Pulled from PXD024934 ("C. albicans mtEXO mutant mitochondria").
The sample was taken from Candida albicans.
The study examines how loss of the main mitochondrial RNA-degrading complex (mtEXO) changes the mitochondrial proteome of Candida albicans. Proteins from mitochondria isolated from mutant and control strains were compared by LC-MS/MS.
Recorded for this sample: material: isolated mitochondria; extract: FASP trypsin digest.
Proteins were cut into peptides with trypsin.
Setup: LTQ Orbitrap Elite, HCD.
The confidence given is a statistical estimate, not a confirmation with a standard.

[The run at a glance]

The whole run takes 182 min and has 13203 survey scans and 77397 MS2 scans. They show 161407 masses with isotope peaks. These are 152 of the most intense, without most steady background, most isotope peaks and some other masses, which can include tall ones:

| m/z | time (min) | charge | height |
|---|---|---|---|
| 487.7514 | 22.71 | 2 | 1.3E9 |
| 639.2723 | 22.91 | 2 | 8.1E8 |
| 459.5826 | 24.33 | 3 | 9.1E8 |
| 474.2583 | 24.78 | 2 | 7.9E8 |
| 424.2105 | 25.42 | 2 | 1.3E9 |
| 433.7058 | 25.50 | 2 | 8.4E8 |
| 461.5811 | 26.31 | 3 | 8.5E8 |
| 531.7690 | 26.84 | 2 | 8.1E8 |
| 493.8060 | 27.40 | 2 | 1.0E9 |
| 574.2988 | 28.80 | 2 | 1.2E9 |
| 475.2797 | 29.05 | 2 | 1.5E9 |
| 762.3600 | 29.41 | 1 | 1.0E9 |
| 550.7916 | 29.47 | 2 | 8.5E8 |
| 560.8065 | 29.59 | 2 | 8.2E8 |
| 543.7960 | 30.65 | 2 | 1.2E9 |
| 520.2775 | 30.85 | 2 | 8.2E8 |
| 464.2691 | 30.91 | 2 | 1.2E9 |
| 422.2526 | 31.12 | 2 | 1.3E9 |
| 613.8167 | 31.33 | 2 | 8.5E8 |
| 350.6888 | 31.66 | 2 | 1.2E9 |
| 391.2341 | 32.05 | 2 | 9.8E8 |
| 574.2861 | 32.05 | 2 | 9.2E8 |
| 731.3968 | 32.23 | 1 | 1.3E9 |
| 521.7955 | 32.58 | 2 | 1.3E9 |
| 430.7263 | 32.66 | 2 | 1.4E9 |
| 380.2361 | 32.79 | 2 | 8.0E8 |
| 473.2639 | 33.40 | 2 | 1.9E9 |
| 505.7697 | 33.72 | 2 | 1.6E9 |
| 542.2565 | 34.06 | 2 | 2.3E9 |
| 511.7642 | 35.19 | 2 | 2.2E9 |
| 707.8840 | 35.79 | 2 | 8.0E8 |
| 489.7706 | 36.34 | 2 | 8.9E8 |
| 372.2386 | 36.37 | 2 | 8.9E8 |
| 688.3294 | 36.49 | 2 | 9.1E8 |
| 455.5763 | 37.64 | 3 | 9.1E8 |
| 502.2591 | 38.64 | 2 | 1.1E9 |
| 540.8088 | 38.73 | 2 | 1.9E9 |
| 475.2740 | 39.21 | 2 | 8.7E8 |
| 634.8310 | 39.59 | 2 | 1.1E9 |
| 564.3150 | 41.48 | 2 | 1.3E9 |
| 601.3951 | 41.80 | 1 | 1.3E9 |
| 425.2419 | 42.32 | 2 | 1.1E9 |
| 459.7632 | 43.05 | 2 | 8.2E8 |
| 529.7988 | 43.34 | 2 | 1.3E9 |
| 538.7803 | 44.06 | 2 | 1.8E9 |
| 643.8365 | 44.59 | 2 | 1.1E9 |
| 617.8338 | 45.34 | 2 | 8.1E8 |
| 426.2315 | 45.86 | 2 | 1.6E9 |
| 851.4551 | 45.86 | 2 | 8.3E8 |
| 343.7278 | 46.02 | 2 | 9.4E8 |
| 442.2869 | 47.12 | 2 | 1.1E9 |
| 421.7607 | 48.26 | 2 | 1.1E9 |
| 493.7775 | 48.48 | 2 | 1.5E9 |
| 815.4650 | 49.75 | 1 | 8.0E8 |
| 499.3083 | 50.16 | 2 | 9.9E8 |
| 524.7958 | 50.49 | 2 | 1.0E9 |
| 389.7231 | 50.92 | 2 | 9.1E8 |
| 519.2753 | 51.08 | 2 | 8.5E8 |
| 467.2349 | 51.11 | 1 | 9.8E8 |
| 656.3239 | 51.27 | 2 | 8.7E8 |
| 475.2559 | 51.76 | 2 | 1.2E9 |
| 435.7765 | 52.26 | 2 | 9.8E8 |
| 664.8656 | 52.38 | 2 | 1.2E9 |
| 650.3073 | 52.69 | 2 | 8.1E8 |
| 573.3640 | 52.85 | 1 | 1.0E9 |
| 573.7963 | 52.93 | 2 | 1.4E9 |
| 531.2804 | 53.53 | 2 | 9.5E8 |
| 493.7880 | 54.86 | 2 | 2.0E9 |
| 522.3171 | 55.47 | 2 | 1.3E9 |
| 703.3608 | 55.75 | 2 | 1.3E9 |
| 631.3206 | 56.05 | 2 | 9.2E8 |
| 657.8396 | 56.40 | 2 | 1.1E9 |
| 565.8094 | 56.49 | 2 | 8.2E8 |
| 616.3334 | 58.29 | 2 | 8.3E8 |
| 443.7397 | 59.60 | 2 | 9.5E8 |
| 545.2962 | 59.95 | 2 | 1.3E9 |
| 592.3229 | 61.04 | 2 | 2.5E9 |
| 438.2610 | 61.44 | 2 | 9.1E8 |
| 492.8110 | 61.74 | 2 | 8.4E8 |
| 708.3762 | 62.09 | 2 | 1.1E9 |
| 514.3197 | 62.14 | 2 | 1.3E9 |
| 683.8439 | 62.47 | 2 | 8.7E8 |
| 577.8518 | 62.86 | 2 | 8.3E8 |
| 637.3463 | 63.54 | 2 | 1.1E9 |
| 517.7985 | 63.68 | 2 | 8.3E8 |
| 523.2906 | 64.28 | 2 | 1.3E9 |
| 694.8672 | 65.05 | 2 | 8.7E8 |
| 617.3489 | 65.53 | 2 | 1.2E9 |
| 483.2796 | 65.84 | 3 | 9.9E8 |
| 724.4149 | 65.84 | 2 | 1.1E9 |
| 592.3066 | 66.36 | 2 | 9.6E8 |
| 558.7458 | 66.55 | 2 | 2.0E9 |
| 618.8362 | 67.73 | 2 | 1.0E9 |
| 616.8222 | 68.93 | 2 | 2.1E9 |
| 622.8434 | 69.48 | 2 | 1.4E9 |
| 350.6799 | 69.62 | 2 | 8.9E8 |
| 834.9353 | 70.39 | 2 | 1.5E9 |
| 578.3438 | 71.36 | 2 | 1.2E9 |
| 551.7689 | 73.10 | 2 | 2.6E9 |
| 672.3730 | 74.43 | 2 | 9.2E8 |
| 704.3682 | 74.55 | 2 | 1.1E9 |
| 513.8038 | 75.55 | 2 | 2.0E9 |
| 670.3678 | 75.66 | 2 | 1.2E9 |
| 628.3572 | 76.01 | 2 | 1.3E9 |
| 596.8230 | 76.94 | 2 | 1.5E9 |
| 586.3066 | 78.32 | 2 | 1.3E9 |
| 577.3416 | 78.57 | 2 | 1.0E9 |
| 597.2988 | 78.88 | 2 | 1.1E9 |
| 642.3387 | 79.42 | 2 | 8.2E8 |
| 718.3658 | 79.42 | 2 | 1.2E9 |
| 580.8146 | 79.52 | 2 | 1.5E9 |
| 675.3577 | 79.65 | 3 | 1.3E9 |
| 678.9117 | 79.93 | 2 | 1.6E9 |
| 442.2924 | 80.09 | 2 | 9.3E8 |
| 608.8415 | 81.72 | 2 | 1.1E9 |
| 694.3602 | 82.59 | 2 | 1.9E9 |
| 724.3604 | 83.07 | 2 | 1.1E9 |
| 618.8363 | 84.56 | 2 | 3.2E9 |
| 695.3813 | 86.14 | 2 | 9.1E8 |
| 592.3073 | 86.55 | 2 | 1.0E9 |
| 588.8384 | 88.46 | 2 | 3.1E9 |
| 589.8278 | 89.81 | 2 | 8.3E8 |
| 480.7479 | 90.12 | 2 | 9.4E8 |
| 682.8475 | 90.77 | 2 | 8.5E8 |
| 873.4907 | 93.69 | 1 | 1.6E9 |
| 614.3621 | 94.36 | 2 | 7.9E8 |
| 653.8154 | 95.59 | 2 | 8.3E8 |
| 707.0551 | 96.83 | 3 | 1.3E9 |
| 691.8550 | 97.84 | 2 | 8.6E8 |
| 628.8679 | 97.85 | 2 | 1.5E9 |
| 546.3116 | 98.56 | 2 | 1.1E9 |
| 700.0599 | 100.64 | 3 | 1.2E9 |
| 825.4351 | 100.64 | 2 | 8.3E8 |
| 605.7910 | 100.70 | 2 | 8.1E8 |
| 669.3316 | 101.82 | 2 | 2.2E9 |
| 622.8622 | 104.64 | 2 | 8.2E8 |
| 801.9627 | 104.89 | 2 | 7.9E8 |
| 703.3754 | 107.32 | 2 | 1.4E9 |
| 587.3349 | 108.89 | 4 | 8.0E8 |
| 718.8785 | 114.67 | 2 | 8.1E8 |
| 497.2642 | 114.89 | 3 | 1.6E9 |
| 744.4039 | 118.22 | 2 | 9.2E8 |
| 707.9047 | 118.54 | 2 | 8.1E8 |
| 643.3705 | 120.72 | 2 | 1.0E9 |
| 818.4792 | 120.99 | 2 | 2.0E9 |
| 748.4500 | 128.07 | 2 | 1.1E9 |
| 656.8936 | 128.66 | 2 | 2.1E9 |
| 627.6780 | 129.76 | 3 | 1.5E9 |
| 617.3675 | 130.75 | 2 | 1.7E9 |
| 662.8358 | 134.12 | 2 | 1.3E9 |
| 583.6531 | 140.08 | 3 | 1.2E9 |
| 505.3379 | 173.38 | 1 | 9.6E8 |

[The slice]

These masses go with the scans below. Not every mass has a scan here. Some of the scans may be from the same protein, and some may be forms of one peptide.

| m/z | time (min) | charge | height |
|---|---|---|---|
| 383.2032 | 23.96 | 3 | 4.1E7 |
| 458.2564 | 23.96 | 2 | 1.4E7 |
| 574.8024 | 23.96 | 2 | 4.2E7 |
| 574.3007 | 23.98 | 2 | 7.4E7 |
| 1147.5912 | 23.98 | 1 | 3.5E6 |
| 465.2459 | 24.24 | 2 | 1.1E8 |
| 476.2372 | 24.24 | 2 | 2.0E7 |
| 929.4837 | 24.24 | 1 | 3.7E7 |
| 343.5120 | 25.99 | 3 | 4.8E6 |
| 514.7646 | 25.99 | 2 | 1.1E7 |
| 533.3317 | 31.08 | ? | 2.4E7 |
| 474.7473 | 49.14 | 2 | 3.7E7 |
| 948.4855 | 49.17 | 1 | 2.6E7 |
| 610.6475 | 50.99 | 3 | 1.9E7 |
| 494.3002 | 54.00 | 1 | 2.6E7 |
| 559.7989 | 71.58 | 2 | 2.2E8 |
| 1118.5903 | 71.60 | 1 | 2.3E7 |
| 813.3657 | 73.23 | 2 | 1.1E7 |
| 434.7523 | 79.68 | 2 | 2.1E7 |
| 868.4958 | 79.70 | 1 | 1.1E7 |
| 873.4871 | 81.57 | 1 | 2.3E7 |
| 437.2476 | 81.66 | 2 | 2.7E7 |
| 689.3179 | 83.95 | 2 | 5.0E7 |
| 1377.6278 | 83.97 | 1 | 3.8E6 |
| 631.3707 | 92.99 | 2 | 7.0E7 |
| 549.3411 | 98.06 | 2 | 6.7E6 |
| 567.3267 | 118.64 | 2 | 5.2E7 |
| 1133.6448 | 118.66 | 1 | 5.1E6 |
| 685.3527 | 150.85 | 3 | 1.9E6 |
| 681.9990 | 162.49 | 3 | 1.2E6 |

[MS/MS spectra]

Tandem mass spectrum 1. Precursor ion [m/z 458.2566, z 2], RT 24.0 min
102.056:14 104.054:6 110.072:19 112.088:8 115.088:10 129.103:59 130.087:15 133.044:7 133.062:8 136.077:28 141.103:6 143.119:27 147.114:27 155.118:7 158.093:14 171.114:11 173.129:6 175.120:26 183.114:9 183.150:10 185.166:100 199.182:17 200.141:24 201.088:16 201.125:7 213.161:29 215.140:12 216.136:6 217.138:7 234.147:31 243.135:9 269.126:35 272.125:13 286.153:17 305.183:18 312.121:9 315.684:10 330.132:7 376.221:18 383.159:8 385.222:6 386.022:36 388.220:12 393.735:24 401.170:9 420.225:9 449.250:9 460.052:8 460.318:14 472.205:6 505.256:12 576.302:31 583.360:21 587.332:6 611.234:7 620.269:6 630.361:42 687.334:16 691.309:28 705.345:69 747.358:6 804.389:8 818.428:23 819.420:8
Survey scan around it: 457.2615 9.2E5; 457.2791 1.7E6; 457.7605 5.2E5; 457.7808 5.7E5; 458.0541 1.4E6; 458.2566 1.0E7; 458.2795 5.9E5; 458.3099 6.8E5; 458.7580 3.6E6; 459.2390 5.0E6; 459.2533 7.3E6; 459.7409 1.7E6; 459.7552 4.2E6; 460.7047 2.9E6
Shortlist: {"ERPITSGR": "95%"}
Protein: 4-hydroxybenzoate polyprenyltransferase, mitochondrial (COQ2, A0A1D8PU83)
Fragment ions: 175.12 y1 | 420.23 y4 | 630.36 y6 | 315.68 y6^2 | 393.74 y7^2 | 286.15 b2 | 158.09 y1-17 | 385.22 y7-17^2 | 269.13 b2-17 | 102.06 a1 | 449.25 precursor-18^2 | 112.09 R-17 immonium

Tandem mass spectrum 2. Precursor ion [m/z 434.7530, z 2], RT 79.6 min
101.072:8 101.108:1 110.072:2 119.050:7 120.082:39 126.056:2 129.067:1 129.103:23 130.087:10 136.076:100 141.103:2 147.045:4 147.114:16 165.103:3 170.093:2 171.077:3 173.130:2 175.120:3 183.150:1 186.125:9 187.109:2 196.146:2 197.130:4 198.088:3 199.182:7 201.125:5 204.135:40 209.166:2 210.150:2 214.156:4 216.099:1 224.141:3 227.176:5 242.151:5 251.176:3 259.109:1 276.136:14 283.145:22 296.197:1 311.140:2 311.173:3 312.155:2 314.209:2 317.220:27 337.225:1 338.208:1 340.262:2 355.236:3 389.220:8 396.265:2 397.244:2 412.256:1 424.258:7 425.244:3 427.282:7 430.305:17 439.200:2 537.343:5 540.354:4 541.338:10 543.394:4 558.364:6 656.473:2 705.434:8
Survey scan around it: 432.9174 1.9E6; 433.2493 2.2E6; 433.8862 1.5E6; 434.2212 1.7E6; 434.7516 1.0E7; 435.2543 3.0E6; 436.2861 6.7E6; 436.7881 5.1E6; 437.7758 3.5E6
Shortlist: {"YFQLLGK": "99%"}
Protein: Calcium-binding protein NCS-1 (CAALFM_C108680CA, A0A1D8PEF8)
Fragment ions: 147.11 y1 | 204.14 y2 | 317.22 y3 | 430.31 y4 | 558.36 y5 | 705.43 y6 | 311.14 b2 | 439.20 b3 | 129.10 y1-18 | 130.09 y1-17 | 186.13 y2-18 | 187.11 y2-17 | 541.34 y5-17 | 283.15 a2 | 199.18 int(LL-28) | 214.16 int(QL-28) | 227.18 int(LL) | 242.15 int(QL) | 276.14 int(FQ) | 355.24 int(QLL) | 389.22 int(FQL) | 412.26 int(QLLG) | 101.07 Q immonium | 101.11 K immonium | 120.08 F immonium | 136.08 Y immonium

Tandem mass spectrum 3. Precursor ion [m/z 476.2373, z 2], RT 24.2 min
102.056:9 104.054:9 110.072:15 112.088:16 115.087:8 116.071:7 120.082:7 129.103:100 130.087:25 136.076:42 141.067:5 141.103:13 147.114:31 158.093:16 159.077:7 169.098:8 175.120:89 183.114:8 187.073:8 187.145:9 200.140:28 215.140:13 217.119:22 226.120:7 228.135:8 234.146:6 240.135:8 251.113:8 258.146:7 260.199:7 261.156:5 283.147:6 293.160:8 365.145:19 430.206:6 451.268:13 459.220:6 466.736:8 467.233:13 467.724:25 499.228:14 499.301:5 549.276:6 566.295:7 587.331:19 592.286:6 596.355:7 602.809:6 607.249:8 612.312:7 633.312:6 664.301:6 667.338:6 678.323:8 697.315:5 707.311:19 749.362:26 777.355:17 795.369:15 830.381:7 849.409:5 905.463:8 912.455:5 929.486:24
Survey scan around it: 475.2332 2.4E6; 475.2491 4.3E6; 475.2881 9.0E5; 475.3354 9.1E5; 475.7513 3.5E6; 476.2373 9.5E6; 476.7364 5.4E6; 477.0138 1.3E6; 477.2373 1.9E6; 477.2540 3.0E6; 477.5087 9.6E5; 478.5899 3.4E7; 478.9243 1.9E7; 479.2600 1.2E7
Shortlist: {"NLDNQVAR, carrying a sodium ion in place of a proton (+21.982 Da) at an undetermined site": "90%"}
Protein: 4-hydroxybenzoate polyprenyltransferase, mitochondrial (COQ2, A0A1D8PU83)
Fragment ions: 175.12 y1 | 587.33 y5 | 228.14 b2 | 365.15 b3 | 607.25 b5 | 777.36 b7 | 158.09 y1-17 | 707.31 y6-17 | 200.14 a2 | 749.36 a7 | 467.23 precursor-18^2 | 467.72 precursor-17^2 | 112.09 R-17 immonium

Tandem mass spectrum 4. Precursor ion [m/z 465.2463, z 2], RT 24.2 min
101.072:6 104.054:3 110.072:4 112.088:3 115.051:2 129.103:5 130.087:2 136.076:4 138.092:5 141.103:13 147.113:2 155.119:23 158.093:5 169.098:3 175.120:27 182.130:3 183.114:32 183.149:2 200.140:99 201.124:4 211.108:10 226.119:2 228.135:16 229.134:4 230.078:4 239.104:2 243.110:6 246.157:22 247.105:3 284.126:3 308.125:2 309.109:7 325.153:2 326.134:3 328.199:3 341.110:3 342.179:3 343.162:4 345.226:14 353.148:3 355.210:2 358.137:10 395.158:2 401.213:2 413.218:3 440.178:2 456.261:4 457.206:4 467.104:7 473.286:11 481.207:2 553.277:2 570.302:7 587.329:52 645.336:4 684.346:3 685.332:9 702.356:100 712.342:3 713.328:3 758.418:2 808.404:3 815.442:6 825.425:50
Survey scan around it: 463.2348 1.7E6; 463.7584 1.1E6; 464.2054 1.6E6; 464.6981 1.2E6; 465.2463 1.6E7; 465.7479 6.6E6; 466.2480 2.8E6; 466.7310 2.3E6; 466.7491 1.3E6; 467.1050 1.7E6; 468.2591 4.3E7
Against scan 3, the neutral mass is about 21.98 Da lighter. Recurring here: scan 3's b2, y1 and y5. Moved by the same mass: that scan's b3 to 343.16.
Shortlist: {"NLDNQVAR": "99%"}
Protein: 4-hydroxybenzoate polyprenyltransferase, mitochondrial (COQ2, A0A1D8PU83)
Fragment ions: 175.12 y1 | 246.16 y2 | 345.23 y3 | 473.29 y4 | 587.33 y5 | 702.36 y6 | 815.44 y7 | 228.14 b2 | 343.16 b3 | 457.21 b4 | 158.09 y1-17 | 328.20 y3-17 | 456.26 y4-17 | 570.30 y5-17 | 684.35 y6-18 | 685.33 y6-17 | 211.11 b2-17 | 325.15 b3-18 | 326.13 b3-17 | 440.18 b4-17 | 200.14 a2 | 230.08 int(DN) | 243.11 int(NQ) | 342.18 int(NQV) | 358.14 int(DNQ) | 413.22 int(NQVA) | 101.07 Q immonium | 112.09 R-17 immonium

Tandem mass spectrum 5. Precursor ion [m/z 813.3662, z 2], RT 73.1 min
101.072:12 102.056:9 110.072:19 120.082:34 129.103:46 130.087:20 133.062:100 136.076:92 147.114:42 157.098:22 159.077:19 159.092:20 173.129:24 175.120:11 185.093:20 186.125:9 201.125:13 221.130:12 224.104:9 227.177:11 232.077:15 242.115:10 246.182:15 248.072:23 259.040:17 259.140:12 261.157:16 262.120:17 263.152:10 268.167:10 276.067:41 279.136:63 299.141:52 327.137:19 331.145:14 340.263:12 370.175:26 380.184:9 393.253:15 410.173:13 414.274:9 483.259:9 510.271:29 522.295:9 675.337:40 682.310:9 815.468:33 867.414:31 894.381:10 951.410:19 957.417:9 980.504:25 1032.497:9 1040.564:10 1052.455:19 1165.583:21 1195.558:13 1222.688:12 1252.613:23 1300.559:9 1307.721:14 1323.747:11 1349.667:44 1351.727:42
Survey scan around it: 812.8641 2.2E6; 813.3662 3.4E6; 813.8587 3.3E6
Shortlist: {"DC(cam)PSGQLSEEEFVK as its M+1 isotope": "99%"}
Protein: Calcium-binding protein NCS-1 (CAALFM_C108680CA, A0A1D8PEF8)
Fragment ions: 147.11 y1 | 246.18 y2 | 393.25 y3 | 522.30 y4 | 867.41 y7 | 980.50 y8 | 1165.58 y10 | 1252.61 y11 | 1349.67 y12 | 675.34 y12^2 | 276.07 b2 | 129.10 y1-18 | 130.09 y1-17 | 248.07 a2 | 224.10 int(PSG-18) | 242.12 int(PSG) | 370.18 int(PSGQ) | 483.26 int(PSGQL) | 101.07 Q immonium | 102.06 E immonium | 120.08 F immonium

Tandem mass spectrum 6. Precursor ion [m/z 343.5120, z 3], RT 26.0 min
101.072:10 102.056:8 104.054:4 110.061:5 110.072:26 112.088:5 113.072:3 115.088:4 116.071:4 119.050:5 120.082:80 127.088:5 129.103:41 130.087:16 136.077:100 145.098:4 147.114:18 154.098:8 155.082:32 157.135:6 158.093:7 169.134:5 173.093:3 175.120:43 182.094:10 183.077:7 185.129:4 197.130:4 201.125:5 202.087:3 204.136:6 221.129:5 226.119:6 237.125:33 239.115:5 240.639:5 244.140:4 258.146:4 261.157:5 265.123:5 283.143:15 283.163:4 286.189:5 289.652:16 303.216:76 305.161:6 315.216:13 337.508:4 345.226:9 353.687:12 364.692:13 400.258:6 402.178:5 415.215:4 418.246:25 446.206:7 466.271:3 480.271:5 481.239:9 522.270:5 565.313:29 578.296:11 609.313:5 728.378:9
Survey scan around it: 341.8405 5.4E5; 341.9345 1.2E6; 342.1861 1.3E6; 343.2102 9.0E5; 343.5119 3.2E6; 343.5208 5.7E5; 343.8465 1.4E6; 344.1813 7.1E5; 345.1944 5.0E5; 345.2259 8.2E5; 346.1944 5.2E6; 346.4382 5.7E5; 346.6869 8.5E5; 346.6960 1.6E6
Shortlist: {"QATYFDKR": "99%"}
Protein: Calcium-binding protein NCS-1 (CAALFM_C108680CA, A0A1D8PEF8)
Fragment ions: 175.12 y1 | 303.22 y2 | 418.25 y3 | 565.31 y4 | 283.16 y4^2 | 728.38 y5 | 364.69 y5^2 | 415.22 y6^2 | 158.09 y1-17 | 286.19 y2-17 | 182.09 b2-18 | 183.08 b2-17 | 283.14 b3-18 | 446.21 b4-18 | 101.07 a1 | 337.51 precursor-18^3 | 145.10 int(AT-28) | 155.08 int(AT-18) | 173.09 int(AT) | 112.09 R-17 immonium | 120.08 F immonium | 136.08 Y immonium

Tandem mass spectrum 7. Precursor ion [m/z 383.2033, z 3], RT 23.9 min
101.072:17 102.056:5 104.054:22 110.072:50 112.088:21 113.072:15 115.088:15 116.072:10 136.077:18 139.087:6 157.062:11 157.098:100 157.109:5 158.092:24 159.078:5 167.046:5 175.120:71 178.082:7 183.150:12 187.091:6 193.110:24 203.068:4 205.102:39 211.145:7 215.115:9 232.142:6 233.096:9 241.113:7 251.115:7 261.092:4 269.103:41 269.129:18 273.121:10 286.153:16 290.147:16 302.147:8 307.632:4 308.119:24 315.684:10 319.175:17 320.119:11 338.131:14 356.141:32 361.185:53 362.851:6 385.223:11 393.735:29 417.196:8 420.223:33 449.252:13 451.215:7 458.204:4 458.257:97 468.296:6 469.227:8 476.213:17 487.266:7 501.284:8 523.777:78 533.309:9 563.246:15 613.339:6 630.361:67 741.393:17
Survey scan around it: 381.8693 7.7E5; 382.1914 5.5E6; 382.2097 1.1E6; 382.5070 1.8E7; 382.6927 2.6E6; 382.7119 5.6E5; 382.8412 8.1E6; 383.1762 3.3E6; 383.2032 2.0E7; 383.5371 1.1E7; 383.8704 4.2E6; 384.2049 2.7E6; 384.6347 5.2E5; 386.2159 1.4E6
Relative to scan 1, this peptide measures about 232.09 Da heavier. The two peak together, so the shorter may have broken off the longer in the ion source. Recurring here: scan 1's y1, y4, y6, y6^2 and y7^2.
Shortlist: {"TMERPITSGR": "99%"}
Protein: 4-hydroxybenzoate polyprenyltransferase, mitochondrial (COQ2, A0A1D8PU83)
Fragment ions: 175.12 y1 | 232.14 y2 | 319.18 y3 | 420.22 y4 | 533.31 y5 | 630.36 y6 | 315.68 y6^2 | 393.74 y7^2 | 458.26 y8^2 | 523.78 y9^2 | 233.10 b2 | 157.11 y1-18 | 158.09 y1-17 | 215.12 y2-17 | 302.15 y3-17 | 613.34 y6-17 | 385.22 y7-17^2 | 449.25 y8-18^2 | 205.10 a2 | 183.15 int(PI-28) | 211.15 int(PI) | 261.09 int(ME) | 286.15 int(ER) | 417.20 int(MER) | 468.30 int(RPIT) | 102.06 E immonium | 104.05 M immonium | 112.09 R-17 immonium
Looks chimeric with: HMSLNSDADR (3+), giving 290.15 y2 | 356.14 b3 | 361.19 y3 | 469.23 b4 | 476.21 y4 | 563.25 y5

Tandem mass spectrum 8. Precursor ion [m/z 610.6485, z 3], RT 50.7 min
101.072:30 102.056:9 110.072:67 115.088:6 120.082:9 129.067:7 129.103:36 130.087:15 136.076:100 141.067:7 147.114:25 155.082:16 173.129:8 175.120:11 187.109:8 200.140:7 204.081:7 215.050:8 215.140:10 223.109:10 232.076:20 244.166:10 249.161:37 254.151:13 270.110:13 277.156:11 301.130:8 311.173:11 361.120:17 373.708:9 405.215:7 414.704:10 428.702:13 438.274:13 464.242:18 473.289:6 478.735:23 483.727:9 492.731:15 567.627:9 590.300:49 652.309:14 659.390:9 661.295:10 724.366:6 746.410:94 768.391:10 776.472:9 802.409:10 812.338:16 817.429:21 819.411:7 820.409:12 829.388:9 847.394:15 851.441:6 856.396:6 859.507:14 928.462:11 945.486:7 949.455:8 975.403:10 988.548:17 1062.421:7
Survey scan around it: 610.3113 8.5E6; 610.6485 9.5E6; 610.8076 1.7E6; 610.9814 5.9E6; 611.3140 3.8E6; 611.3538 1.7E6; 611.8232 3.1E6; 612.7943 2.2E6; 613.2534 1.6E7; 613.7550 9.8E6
Shortlist: {"QSEPSILEIAATNSQNK": "25%", "QGAKDEPNWKEWTIK": "5%", "something unlisted": "70%"}
Another sequence also explains some of the peaks.
Protein: Arrestin (Or S-antigen), C-terminal domain family protein (FOB64_005739, A0A8H6BTW5), if the peptide is right
Fragment ions (best match): 147.11 y1 | 590.30 y5 | 851.44 y16^2 | 129.10 y1-18 | 130.09 y1-17 | 101.07 a1 | 102.06 E immonium

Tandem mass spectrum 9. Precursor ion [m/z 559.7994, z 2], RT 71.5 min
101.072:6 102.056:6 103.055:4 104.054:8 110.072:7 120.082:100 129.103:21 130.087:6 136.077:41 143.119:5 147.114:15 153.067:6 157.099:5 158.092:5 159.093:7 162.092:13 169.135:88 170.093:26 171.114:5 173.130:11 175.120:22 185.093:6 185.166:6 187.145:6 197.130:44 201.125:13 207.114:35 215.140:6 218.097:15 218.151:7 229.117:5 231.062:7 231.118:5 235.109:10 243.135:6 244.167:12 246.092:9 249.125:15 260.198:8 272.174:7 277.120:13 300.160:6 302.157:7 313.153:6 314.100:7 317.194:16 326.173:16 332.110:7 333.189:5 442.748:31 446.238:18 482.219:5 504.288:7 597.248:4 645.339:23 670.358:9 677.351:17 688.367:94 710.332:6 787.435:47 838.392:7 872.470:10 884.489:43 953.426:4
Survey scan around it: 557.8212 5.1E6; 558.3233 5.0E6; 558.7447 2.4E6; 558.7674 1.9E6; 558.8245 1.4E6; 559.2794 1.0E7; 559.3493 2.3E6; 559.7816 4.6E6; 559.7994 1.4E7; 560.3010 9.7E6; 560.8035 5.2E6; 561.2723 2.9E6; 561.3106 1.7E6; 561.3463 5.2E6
Shortlist: {"FSPVELEAAR": "99%"}
Protein: 4-hydroxybenzoate polyprenyltransferase, mitochondrial (COQ2, A0A1D8PU83)
Fragment ions: 175.12 y1 | 317.19 y3 | 446.24 y4 | 688.37 y6 | 787.44 y7 | 884.49 y8 | 442.75 y8^2 | 235.11 b2 | 158.09 y1-17 | 670.36 y6-18 | 207.11 a2 | 157.10 int(SP-28) | 169.14 int(PV-28) | 185.09 int(SP) | 197.13 int(PV) | 215.14 int(EL-28) | 243.14 int(EL) | 326.17 int(PVE) | 102.06 E immonium | 120.08 F immonium

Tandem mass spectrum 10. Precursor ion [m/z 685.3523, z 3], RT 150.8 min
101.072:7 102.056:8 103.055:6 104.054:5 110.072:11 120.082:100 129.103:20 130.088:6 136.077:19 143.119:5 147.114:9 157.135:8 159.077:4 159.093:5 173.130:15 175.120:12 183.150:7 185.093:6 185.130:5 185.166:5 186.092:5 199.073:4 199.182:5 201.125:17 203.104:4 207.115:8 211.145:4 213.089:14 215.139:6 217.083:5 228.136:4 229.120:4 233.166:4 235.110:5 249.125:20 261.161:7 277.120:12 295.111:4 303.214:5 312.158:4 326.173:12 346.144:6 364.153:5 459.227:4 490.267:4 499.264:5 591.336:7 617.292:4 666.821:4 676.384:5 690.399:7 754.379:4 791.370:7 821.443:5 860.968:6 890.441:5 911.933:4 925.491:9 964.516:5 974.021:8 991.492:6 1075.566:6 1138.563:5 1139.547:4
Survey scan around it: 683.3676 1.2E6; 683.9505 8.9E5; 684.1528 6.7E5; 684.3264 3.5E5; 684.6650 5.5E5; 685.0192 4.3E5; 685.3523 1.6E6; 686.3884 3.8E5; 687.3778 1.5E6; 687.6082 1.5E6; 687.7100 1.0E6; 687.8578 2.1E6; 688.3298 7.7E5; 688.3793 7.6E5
Shortlist: {"FESILPDLFTVYEHTNK as its M+1 isotope": "99%"}
Protein: Chromatin structure-remodeling complex protein RSC58 (RSC58, A0A1D8PG45)
Fragment ions: 147.11 y1 | 261.16 y2 | 499.26 y4 | 791.37 y6 | 890.44 y7 | 991.49 y8 | 1138.56 y9 | 277.12 b2 | 364.15 b3 | 129.10 y1-18 | 130.09 y1-17 | 346.14 b3-18 | 459.23 b4-18 | 249.13 a2 | 173.13 int(SI-28) | 183.15 int(LP-28) | 185.09 int(PD-28) | 199.07 int(ES-18) | 201.13 int(SI) | 211.15 int(LP) | 213.09 int(PD) | 217.08 int(ES) | 229.12 int(DL) | 326.17 int(LPD) | 102.06 E immonium | 110.07 H immonium | 120.08 F immonium | 136.08 Y immonium

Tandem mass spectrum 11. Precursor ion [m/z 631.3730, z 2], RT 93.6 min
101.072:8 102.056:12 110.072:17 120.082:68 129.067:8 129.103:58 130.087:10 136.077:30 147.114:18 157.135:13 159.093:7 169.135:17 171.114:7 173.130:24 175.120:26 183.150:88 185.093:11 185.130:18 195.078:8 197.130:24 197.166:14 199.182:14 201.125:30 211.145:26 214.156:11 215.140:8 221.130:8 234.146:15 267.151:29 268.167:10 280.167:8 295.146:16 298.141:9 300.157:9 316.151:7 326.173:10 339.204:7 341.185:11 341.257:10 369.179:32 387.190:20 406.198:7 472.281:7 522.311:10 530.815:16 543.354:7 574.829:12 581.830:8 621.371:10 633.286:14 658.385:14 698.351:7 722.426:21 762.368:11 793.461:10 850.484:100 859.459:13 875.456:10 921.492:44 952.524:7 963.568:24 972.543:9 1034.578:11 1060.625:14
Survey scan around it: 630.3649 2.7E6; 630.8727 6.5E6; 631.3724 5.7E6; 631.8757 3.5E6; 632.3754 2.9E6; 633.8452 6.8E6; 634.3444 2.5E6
Shortlist: {"LSPIGATVYLAR as its M+1 isotope": "90%"}
Protein: Aminomethyltransferase (GCV1, A0A1D8PPW9)
Fragment ions: 175.12 y1 | 522.31 y4 | 621.37 y5 | 722.43 y6 | 793.46 y7 | 850.48 y8 | 963.57 y9 | 1060.63 y10 | 530.82 y10^2 | 201.13 b2 | 280.17 b3-18 | 173.13 a2 | 268.17 int(PIG) | 339.20 int(PIGA) | 136.08 Y immonium

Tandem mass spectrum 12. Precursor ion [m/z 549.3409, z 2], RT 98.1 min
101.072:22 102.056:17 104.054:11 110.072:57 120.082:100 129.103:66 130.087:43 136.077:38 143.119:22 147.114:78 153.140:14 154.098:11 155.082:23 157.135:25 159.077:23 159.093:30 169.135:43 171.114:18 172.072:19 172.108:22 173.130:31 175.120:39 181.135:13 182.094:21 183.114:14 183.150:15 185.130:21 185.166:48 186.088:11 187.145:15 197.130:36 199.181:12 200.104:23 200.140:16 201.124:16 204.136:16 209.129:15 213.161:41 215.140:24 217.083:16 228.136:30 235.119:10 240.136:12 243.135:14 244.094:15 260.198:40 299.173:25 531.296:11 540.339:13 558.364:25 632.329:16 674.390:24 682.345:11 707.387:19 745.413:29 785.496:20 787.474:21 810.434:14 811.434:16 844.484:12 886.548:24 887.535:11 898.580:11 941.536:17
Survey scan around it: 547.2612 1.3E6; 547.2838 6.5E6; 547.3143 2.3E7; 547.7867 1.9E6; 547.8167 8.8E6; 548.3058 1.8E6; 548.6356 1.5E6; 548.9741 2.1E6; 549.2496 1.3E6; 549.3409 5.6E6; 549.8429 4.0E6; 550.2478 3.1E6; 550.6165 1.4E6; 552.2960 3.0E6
Shortlist: {"QAINIANIIK": "99%"}
Protein: Chromatin structure-remodeling complex protein RSC58 (RSC58, A0A1D8PG45)
Fragment ions: 147.11 y1 | 260.20 y2 | 558.36 y5 | 785.50 y7 | 898.58 y8 | 200.10 b2 | 129.10 y1-18 | 130.09 y1-17 | 182.09 b2-18 | 707.39 b7-18 | 101.07 a1 | 172.11 a2 | 540.34 precursor-18^2 | 299.17 int(AIN)

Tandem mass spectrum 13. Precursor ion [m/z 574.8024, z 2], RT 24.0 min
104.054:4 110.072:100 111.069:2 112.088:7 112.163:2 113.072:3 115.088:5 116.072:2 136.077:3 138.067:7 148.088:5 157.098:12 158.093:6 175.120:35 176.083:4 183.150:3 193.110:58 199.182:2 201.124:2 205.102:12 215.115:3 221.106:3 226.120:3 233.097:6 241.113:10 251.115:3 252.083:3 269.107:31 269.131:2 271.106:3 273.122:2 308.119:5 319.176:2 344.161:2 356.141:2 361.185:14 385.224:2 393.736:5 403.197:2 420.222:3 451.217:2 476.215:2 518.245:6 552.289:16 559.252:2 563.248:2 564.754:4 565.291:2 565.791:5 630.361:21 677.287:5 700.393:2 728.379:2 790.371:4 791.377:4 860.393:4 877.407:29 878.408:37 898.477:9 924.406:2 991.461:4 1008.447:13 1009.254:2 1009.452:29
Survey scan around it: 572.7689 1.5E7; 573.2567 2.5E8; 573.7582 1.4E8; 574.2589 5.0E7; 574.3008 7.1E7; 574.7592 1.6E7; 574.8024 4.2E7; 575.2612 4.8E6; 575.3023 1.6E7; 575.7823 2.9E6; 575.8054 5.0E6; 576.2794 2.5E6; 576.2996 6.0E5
Shortlist: {"TMERPITSGR as its M+1 isotope": "99%"}
Protein: 4-hydroxybenzoate polyprenyltransferase, mitochondrial (COQ2, A0A1D8PU83)
Fragment ions: 175.12 y1 | 319.18 y3 | 420.22 y4 | 630.36 y6 | 393.74 y7^2 | 233.10 b2 | 518.25 b4 | 728.38 b6 | 158.09 y1-17 | 215.12 y2-17 | 403.20 y4-17 | 385.22 y7-17^2 | 898.48 y8-17 | 205.10 a2 | 565.29 precursor-18^2 | 565.79 precursor-17^2 | 104.05 M immonium | 112.09 R-17 immonium

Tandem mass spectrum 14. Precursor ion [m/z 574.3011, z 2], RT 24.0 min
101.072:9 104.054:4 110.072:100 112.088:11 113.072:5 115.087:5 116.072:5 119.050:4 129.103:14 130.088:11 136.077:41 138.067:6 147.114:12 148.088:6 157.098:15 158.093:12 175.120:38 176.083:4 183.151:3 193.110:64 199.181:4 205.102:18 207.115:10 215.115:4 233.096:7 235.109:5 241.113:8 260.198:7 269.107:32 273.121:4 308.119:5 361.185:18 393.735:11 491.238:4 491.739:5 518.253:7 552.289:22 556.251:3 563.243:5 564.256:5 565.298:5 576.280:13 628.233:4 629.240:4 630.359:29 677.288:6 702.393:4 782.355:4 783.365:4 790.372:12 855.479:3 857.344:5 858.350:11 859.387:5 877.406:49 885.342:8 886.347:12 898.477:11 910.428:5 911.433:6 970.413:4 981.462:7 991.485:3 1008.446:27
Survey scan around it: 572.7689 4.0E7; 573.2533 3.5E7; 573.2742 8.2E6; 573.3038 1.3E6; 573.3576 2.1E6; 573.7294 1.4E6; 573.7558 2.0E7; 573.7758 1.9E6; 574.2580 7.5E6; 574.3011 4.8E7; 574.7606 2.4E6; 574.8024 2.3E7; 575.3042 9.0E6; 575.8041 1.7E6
The same neutral mass as scan 7, in a different charge state and at about the same time. The peaks in common include that scan's b2, y1, y6 and y7^2.
Shortlist: {"TMERPITSGR": "90%"}
Protein: 4-hydroxybenzoate polyprenyltransferase, mitochondrial (COQ2, A0A1D8PU83)
Fragment ions: 175.12 y1 | 630.36 y6 | 393.74 y7^2 | 233.10 b2 | 158.09 y1-17 | 215.12 y2-17 | 898.48 y8-17 | 205.10 a2 | 565.30 precursor-18^2 | 104.05 M immonium | 112.09 R-17 immonium
Looks chimeric with: HMSLNSDADR (2+), giving 269.11 b2 | 361.19 y3 | 563.24 y5 | 677.29 y6 | 790.37 y7 | 877.41 y8 | 1008.45 y9

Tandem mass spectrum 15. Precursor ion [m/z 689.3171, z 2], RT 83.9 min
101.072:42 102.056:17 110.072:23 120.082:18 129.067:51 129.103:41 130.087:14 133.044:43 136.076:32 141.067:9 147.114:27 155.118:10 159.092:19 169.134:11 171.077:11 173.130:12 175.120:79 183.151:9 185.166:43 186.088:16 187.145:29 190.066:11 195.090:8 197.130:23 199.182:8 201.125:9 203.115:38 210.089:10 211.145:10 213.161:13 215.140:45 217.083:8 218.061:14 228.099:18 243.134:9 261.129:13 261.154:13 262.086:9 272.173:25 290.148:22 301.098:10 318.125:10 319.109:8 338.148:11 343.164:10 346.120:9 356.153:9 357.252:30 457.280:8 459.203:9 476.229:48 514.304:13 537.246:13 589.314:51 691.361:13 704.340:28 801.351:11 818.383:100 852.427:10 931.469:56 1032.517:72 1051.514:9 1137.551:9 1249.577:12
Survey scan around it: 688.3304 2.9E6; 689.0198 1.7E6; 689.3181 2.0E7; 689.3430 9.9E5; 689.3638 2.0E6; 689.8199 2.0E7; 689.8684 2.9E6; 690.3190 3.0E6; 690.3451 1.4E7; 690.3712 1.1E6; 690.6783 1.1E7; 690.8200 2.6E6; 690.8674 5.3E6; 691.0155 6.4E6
Shortlist: {"GAGC(cam)TINDIWDR": "99%"}
Protein: 4-hydroxybenzoate polyprenyltransferase, mitochondrial (COQ2, A0A1D8PU83)
Fragment ions: 175.12 y1 | 290.15 y2 | 476.23 y3 | 589.31 y4 | 704.34 y5 | 818.38 y6 | 931.47 y7 | 1032.52 y8 | 1249.58 y10 | 129.07 b2 | 186.09 b3 | 346.12 b4 | 459.20 y3-17 | 801.35 y6-17 | 101.07 a2 | 318.13 a4 | 187.15 int(TI-28) | 190.07 int(GC(cam)-28) | 197.13 int(TI-18) | 215.14 int(TI) | 218.06 int(GC(cam)) | 262.09 int(C(cam)T) | 301.10 int(GC(cam)T-18) | 319.11 int(GC(cam)T) | 343.16 int(IND) | 133.04 C(cam) immonium | 159.09 W immonium

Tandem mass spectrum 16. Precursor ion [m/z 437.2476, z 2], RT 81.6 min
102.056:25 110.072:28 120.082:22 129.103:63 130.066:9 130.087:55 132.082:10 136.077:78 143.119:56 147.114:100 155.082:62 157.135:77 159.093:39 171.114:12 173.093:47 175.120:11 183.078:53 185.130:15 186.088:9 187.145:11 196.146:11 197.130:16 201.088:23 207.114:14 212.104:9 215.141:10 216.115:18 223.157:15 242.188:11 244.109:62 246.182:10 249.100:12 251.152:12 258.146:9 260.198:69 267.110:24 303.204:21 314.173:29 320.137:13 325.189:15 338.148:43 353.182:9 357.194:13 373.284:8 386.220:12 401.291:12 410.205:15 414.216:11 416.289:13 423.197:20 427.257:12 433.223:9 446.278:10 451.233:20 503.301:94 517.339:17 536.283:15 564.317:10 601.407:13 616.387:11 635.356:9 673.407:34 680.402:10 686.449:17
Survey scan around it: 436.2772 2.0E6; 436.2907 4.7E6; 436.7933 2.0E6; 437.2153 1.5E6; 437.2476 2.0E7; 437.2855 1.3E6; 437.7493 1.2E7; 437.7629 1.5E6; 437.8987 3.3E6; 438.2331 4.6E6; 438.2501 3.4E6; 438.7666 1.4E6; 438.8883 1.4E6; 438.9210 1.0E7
Shortlist: {"EAGLGWLK": "99%"}
Protein: 4-hydroxybenzoate polyprenyltransferase, mitochondrial (COQ2, A0A1D8PU83)
Fragment ions: 147.11 y1 | 260.20 y2 | 446.28 y3 | 503.30 y4 | 616.39 y5 | 673.41 y6 | 201.09 b2 | 129.10 y1-18 | 130.09 y1-17 | 242.19 y2-18 | 183.08 b2-18 | 353.18 b4-18 | 410.21 b5-18 | 102.06 a1 | 173.09 a2 | 357.19 int(LGW) | 414.22 int(GLGW) | 159.09 W immonium

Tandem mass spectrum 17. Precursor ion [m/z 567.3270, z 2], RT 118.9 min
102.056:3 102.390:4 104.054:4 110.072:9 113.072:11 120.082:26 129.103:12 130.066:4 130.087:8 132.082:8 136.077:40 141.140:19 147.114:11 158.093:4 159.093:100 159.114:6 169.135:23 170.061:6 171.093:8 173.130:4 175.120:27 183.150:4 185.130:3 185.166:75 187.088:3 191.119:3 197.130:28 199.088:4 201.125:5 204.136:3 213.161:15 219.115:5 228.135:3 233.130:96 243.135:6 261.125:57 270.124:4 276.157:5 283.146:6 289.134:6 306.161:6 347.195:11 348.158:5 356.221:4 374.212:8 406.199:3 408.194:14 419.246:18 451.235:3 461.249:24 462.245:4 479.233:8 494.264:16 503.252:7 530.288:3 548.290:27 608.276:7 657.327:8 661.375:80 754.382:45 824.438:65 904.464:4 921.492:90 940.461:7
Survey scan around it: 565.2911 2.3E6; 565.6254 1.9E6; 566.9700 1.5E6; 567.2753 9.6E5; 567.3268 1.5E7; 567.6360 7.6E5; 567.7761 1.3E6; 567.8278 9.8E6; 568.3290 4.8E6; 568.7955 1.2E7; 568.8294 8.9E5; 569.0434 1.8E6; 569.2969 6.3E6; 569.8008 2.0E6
Shortlist: {"VIPYLELMR": "99%"}
Protein: 4-hydroxybenzoate polyprenyltransferase, mitochondrial (COQ2, A0A1D8PU83)
Fragment ions: 175.12 y1 | 306.16 y2 | 419.25 y3 | 548.29 y4 | 661.38 y5 | 824.44 y6 | 921.49 y7 | 461.25 y7^2 | 213.16 b2 | 158.09 y1-17 | 289.13 y2-17 | 904.46 y7-17 | 185.17 a2 | 233.13 int(PY-28) | 243.14 int(LE) | 261.13 int(PY) | 356.22 int(LEL) | 374.21 int(IPY) | 406.20 int(YLE) | 503.25 int(PYLE) | 102.06 E immonium | 104.05 M immonium | 136.08 Y immonium

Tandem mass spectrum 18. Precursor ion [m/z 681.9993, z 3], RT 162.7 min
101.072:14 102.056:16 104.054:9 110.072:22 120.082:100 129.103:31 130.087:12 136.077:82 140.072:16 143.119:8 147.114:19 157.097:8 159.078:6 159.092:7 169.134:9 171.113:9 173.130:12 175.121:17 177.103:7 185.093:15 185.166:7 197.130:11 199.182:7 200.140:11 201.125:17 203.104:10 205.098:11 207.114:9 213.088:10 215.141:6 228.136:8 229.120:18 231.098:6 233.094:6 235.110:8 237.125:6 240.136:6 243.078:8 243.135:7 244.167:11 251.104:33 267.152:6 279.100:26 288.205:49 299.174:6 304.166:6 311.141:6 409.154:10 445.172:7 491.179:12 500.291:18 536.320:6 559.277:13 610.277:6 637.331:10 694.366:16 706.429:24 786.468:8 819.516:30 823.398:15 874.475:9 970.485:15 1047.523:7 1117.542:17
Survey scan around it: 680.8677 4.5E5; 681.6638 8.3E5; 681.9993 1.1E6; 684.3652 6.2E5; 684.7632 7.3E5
Shortlist: no reliable match

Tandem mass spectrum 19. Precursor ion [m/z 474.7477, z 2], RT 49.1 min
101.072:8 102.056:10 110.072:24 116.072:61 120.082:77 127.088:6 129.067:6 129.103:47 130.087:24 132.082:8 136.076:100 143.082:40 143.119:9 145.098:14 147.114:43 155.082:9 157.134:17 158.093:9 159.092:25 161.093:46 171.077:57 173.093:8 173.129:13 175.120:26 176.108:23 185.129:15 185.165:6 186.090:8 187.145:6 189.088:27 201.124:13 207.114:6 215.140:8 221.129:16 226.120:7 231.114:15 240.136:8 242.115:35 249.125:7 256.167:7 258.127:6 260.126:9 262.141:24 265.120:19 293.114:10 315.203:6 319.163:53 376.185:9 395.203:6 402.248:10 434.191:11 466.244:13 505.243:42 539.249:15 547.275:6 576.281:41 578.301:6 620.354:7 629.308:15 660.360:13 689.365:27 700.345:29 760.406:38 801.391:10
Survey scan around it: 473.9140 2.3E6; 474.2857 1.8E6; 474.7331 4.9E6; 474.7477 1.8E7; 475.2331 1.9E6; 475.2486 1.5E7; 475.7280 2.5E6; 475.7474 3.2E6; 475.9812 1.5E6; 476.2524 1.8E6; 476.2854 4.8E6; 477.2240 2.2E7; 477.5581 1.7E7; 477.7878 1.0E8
Shortlist: {"STALAWGDK": "99%"}
Protein: 4-hydroxybenzoate polyprenyltransferase, mitochondrial (COQ2, A0A1D8PU83)
Fragment ions: 147.11 y1 | 262.14 y2 | 319.16 y3 | 505.24 y4 | 576.28 y5 | 689.37 y6 | 760.41 y7 | 189.09 b2 | 260.13 b3 | 129.10 y1-18 | 130.09 y1-17 | 171.08 b2-18 | 242.12 b3-18 | 161.09 a2 | 256.17 int(ALA) | 159.09 W immonium
Looks chimeric with: FTAYAGYR (2+), giving 175.12 y1 | 249.13 b2 | 395.20 y3 | 466.24 y4 | 629.31 y5 | 700.35 y6 | 801.39 y7

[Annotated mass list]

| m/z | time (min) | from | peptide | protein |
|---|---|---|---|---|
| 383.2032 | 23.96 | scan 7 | TMERPITSGR | COQ2 |
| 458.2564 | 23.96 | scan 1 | ERPITSGR | COQ2 |
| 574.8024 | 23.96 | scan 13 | TMERPITSGR as its M+1 isotope | COQ2 |
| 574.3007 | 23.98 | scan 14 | TMERPITSGR | COQ2 |
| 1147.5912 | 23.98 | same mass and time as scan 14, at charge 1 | TMERPITSGR | COQ2 |
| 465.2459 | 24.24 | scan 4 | NLDNQVAR | COQ2 |
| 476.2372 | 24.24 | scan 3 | NLDNQVAR + a sodium ion in place of a proton (+21.982 Da) (site open) | COQ2 |
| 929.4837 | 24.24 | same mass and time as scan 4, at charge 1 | NLDNQVAR | COQ2 |
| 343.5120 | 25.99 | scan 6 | QATYFDKR | Calcium-binding protein NCS-1 (A0A1D8PEF8) |
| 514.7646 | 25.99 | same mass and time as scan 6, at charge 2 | QATYFDKR | Calcium-binding protein NCS-1 (A0A1D8PEF8) |
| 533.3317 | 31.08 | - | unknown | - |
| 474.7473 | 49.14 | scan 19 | STALAWGDK | COQ2 |
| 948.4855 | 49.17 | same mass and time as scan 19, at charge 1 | STALAWGDK | COQ2 |
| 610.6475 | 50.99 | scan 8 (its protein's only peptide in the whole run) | QSEPSILEIAATNSQNK (only a guess) | Arrestin (Or S-antigen), C-terminal domain family protein (A0A8H6BTW5), if the peptide is right (rests on one peptide) |
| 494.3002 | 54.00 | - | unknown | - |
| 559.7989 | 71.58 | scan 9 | FSPVELEAAR | COQ2 |
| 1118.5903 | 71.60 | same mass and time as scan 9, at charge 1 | FSPVELEAAR | COQ2 |
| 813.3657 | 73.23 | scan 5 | DC(cam)PSGQLSEEEFVK as its M+1 isotope | Calcium-binding protein NCS-1 (A0A1D8PEF8) |
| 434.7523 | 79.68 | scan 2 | YFQLLGK | Calcium-binding protein NCS-1 (A0A1D8PEF8) |
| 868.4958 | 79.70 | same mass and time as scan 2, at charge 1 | YFQLLGK | Calcium-binding protein NCS-1 (A0A1D8PEF8) |
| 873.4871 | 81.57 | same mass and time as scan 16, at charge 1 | EAGLGWLK | COQ2 |
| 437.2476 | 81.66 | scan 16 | EAGLGWLK | COQ2 |
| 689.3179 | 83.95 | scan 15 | GAGC(cam)TINDIWDR | COQ2 |
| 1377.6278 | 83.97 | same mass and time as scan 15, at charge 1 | GAGC(cam)TINDIWDR | COQ2 |
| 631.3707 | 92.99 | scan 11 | LSPIGATVYLAR as its M+1 isotope | GCV1 |
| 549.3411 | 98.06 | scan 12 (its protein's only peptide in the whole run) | QAINIANIIK | RSC58 (rests on one peptide) |
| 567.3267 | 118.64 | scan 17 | VIPYLELMR | COQ2 |
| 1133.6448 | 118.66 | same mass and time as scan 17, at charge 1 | VIPYLELMR | COQ2 |
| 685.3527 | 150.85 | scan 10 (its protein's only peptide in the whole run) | FESILPDLFTVYEHTNK as its M+1 isotope | RSC58 (rests on one peptide) |
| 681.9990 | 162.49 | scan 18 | unknown | - |

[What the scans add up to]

- Scans 1, 3, 4, 7, 9, 13, 14, 15, 16, 17 and 19: 8 peptides of 4-hydroxybenzoate polyprenyltransferase, mitochondrial (COQ2, A0A1D8PU83). These scans cover residues 31-40, 44-51, 57-65, 113-142 and 255-263 of its 348 residues.
- Scans 2, 5 and 6: 3 peptides of Calcium-binding protein NCS-1 (CAALFM_C108680CA, A0A1D8PEF8). These scans cover residues 18-25, 37-50 and 152-158 of its 191 residues.
- Scans 10 and 12: 2 peptides of Chromatin structure-remodeling complex protein RSC58 (RSC58, A0A1D8PG45). These scans cover residues 15-31 and 416-425 of its 568 residues.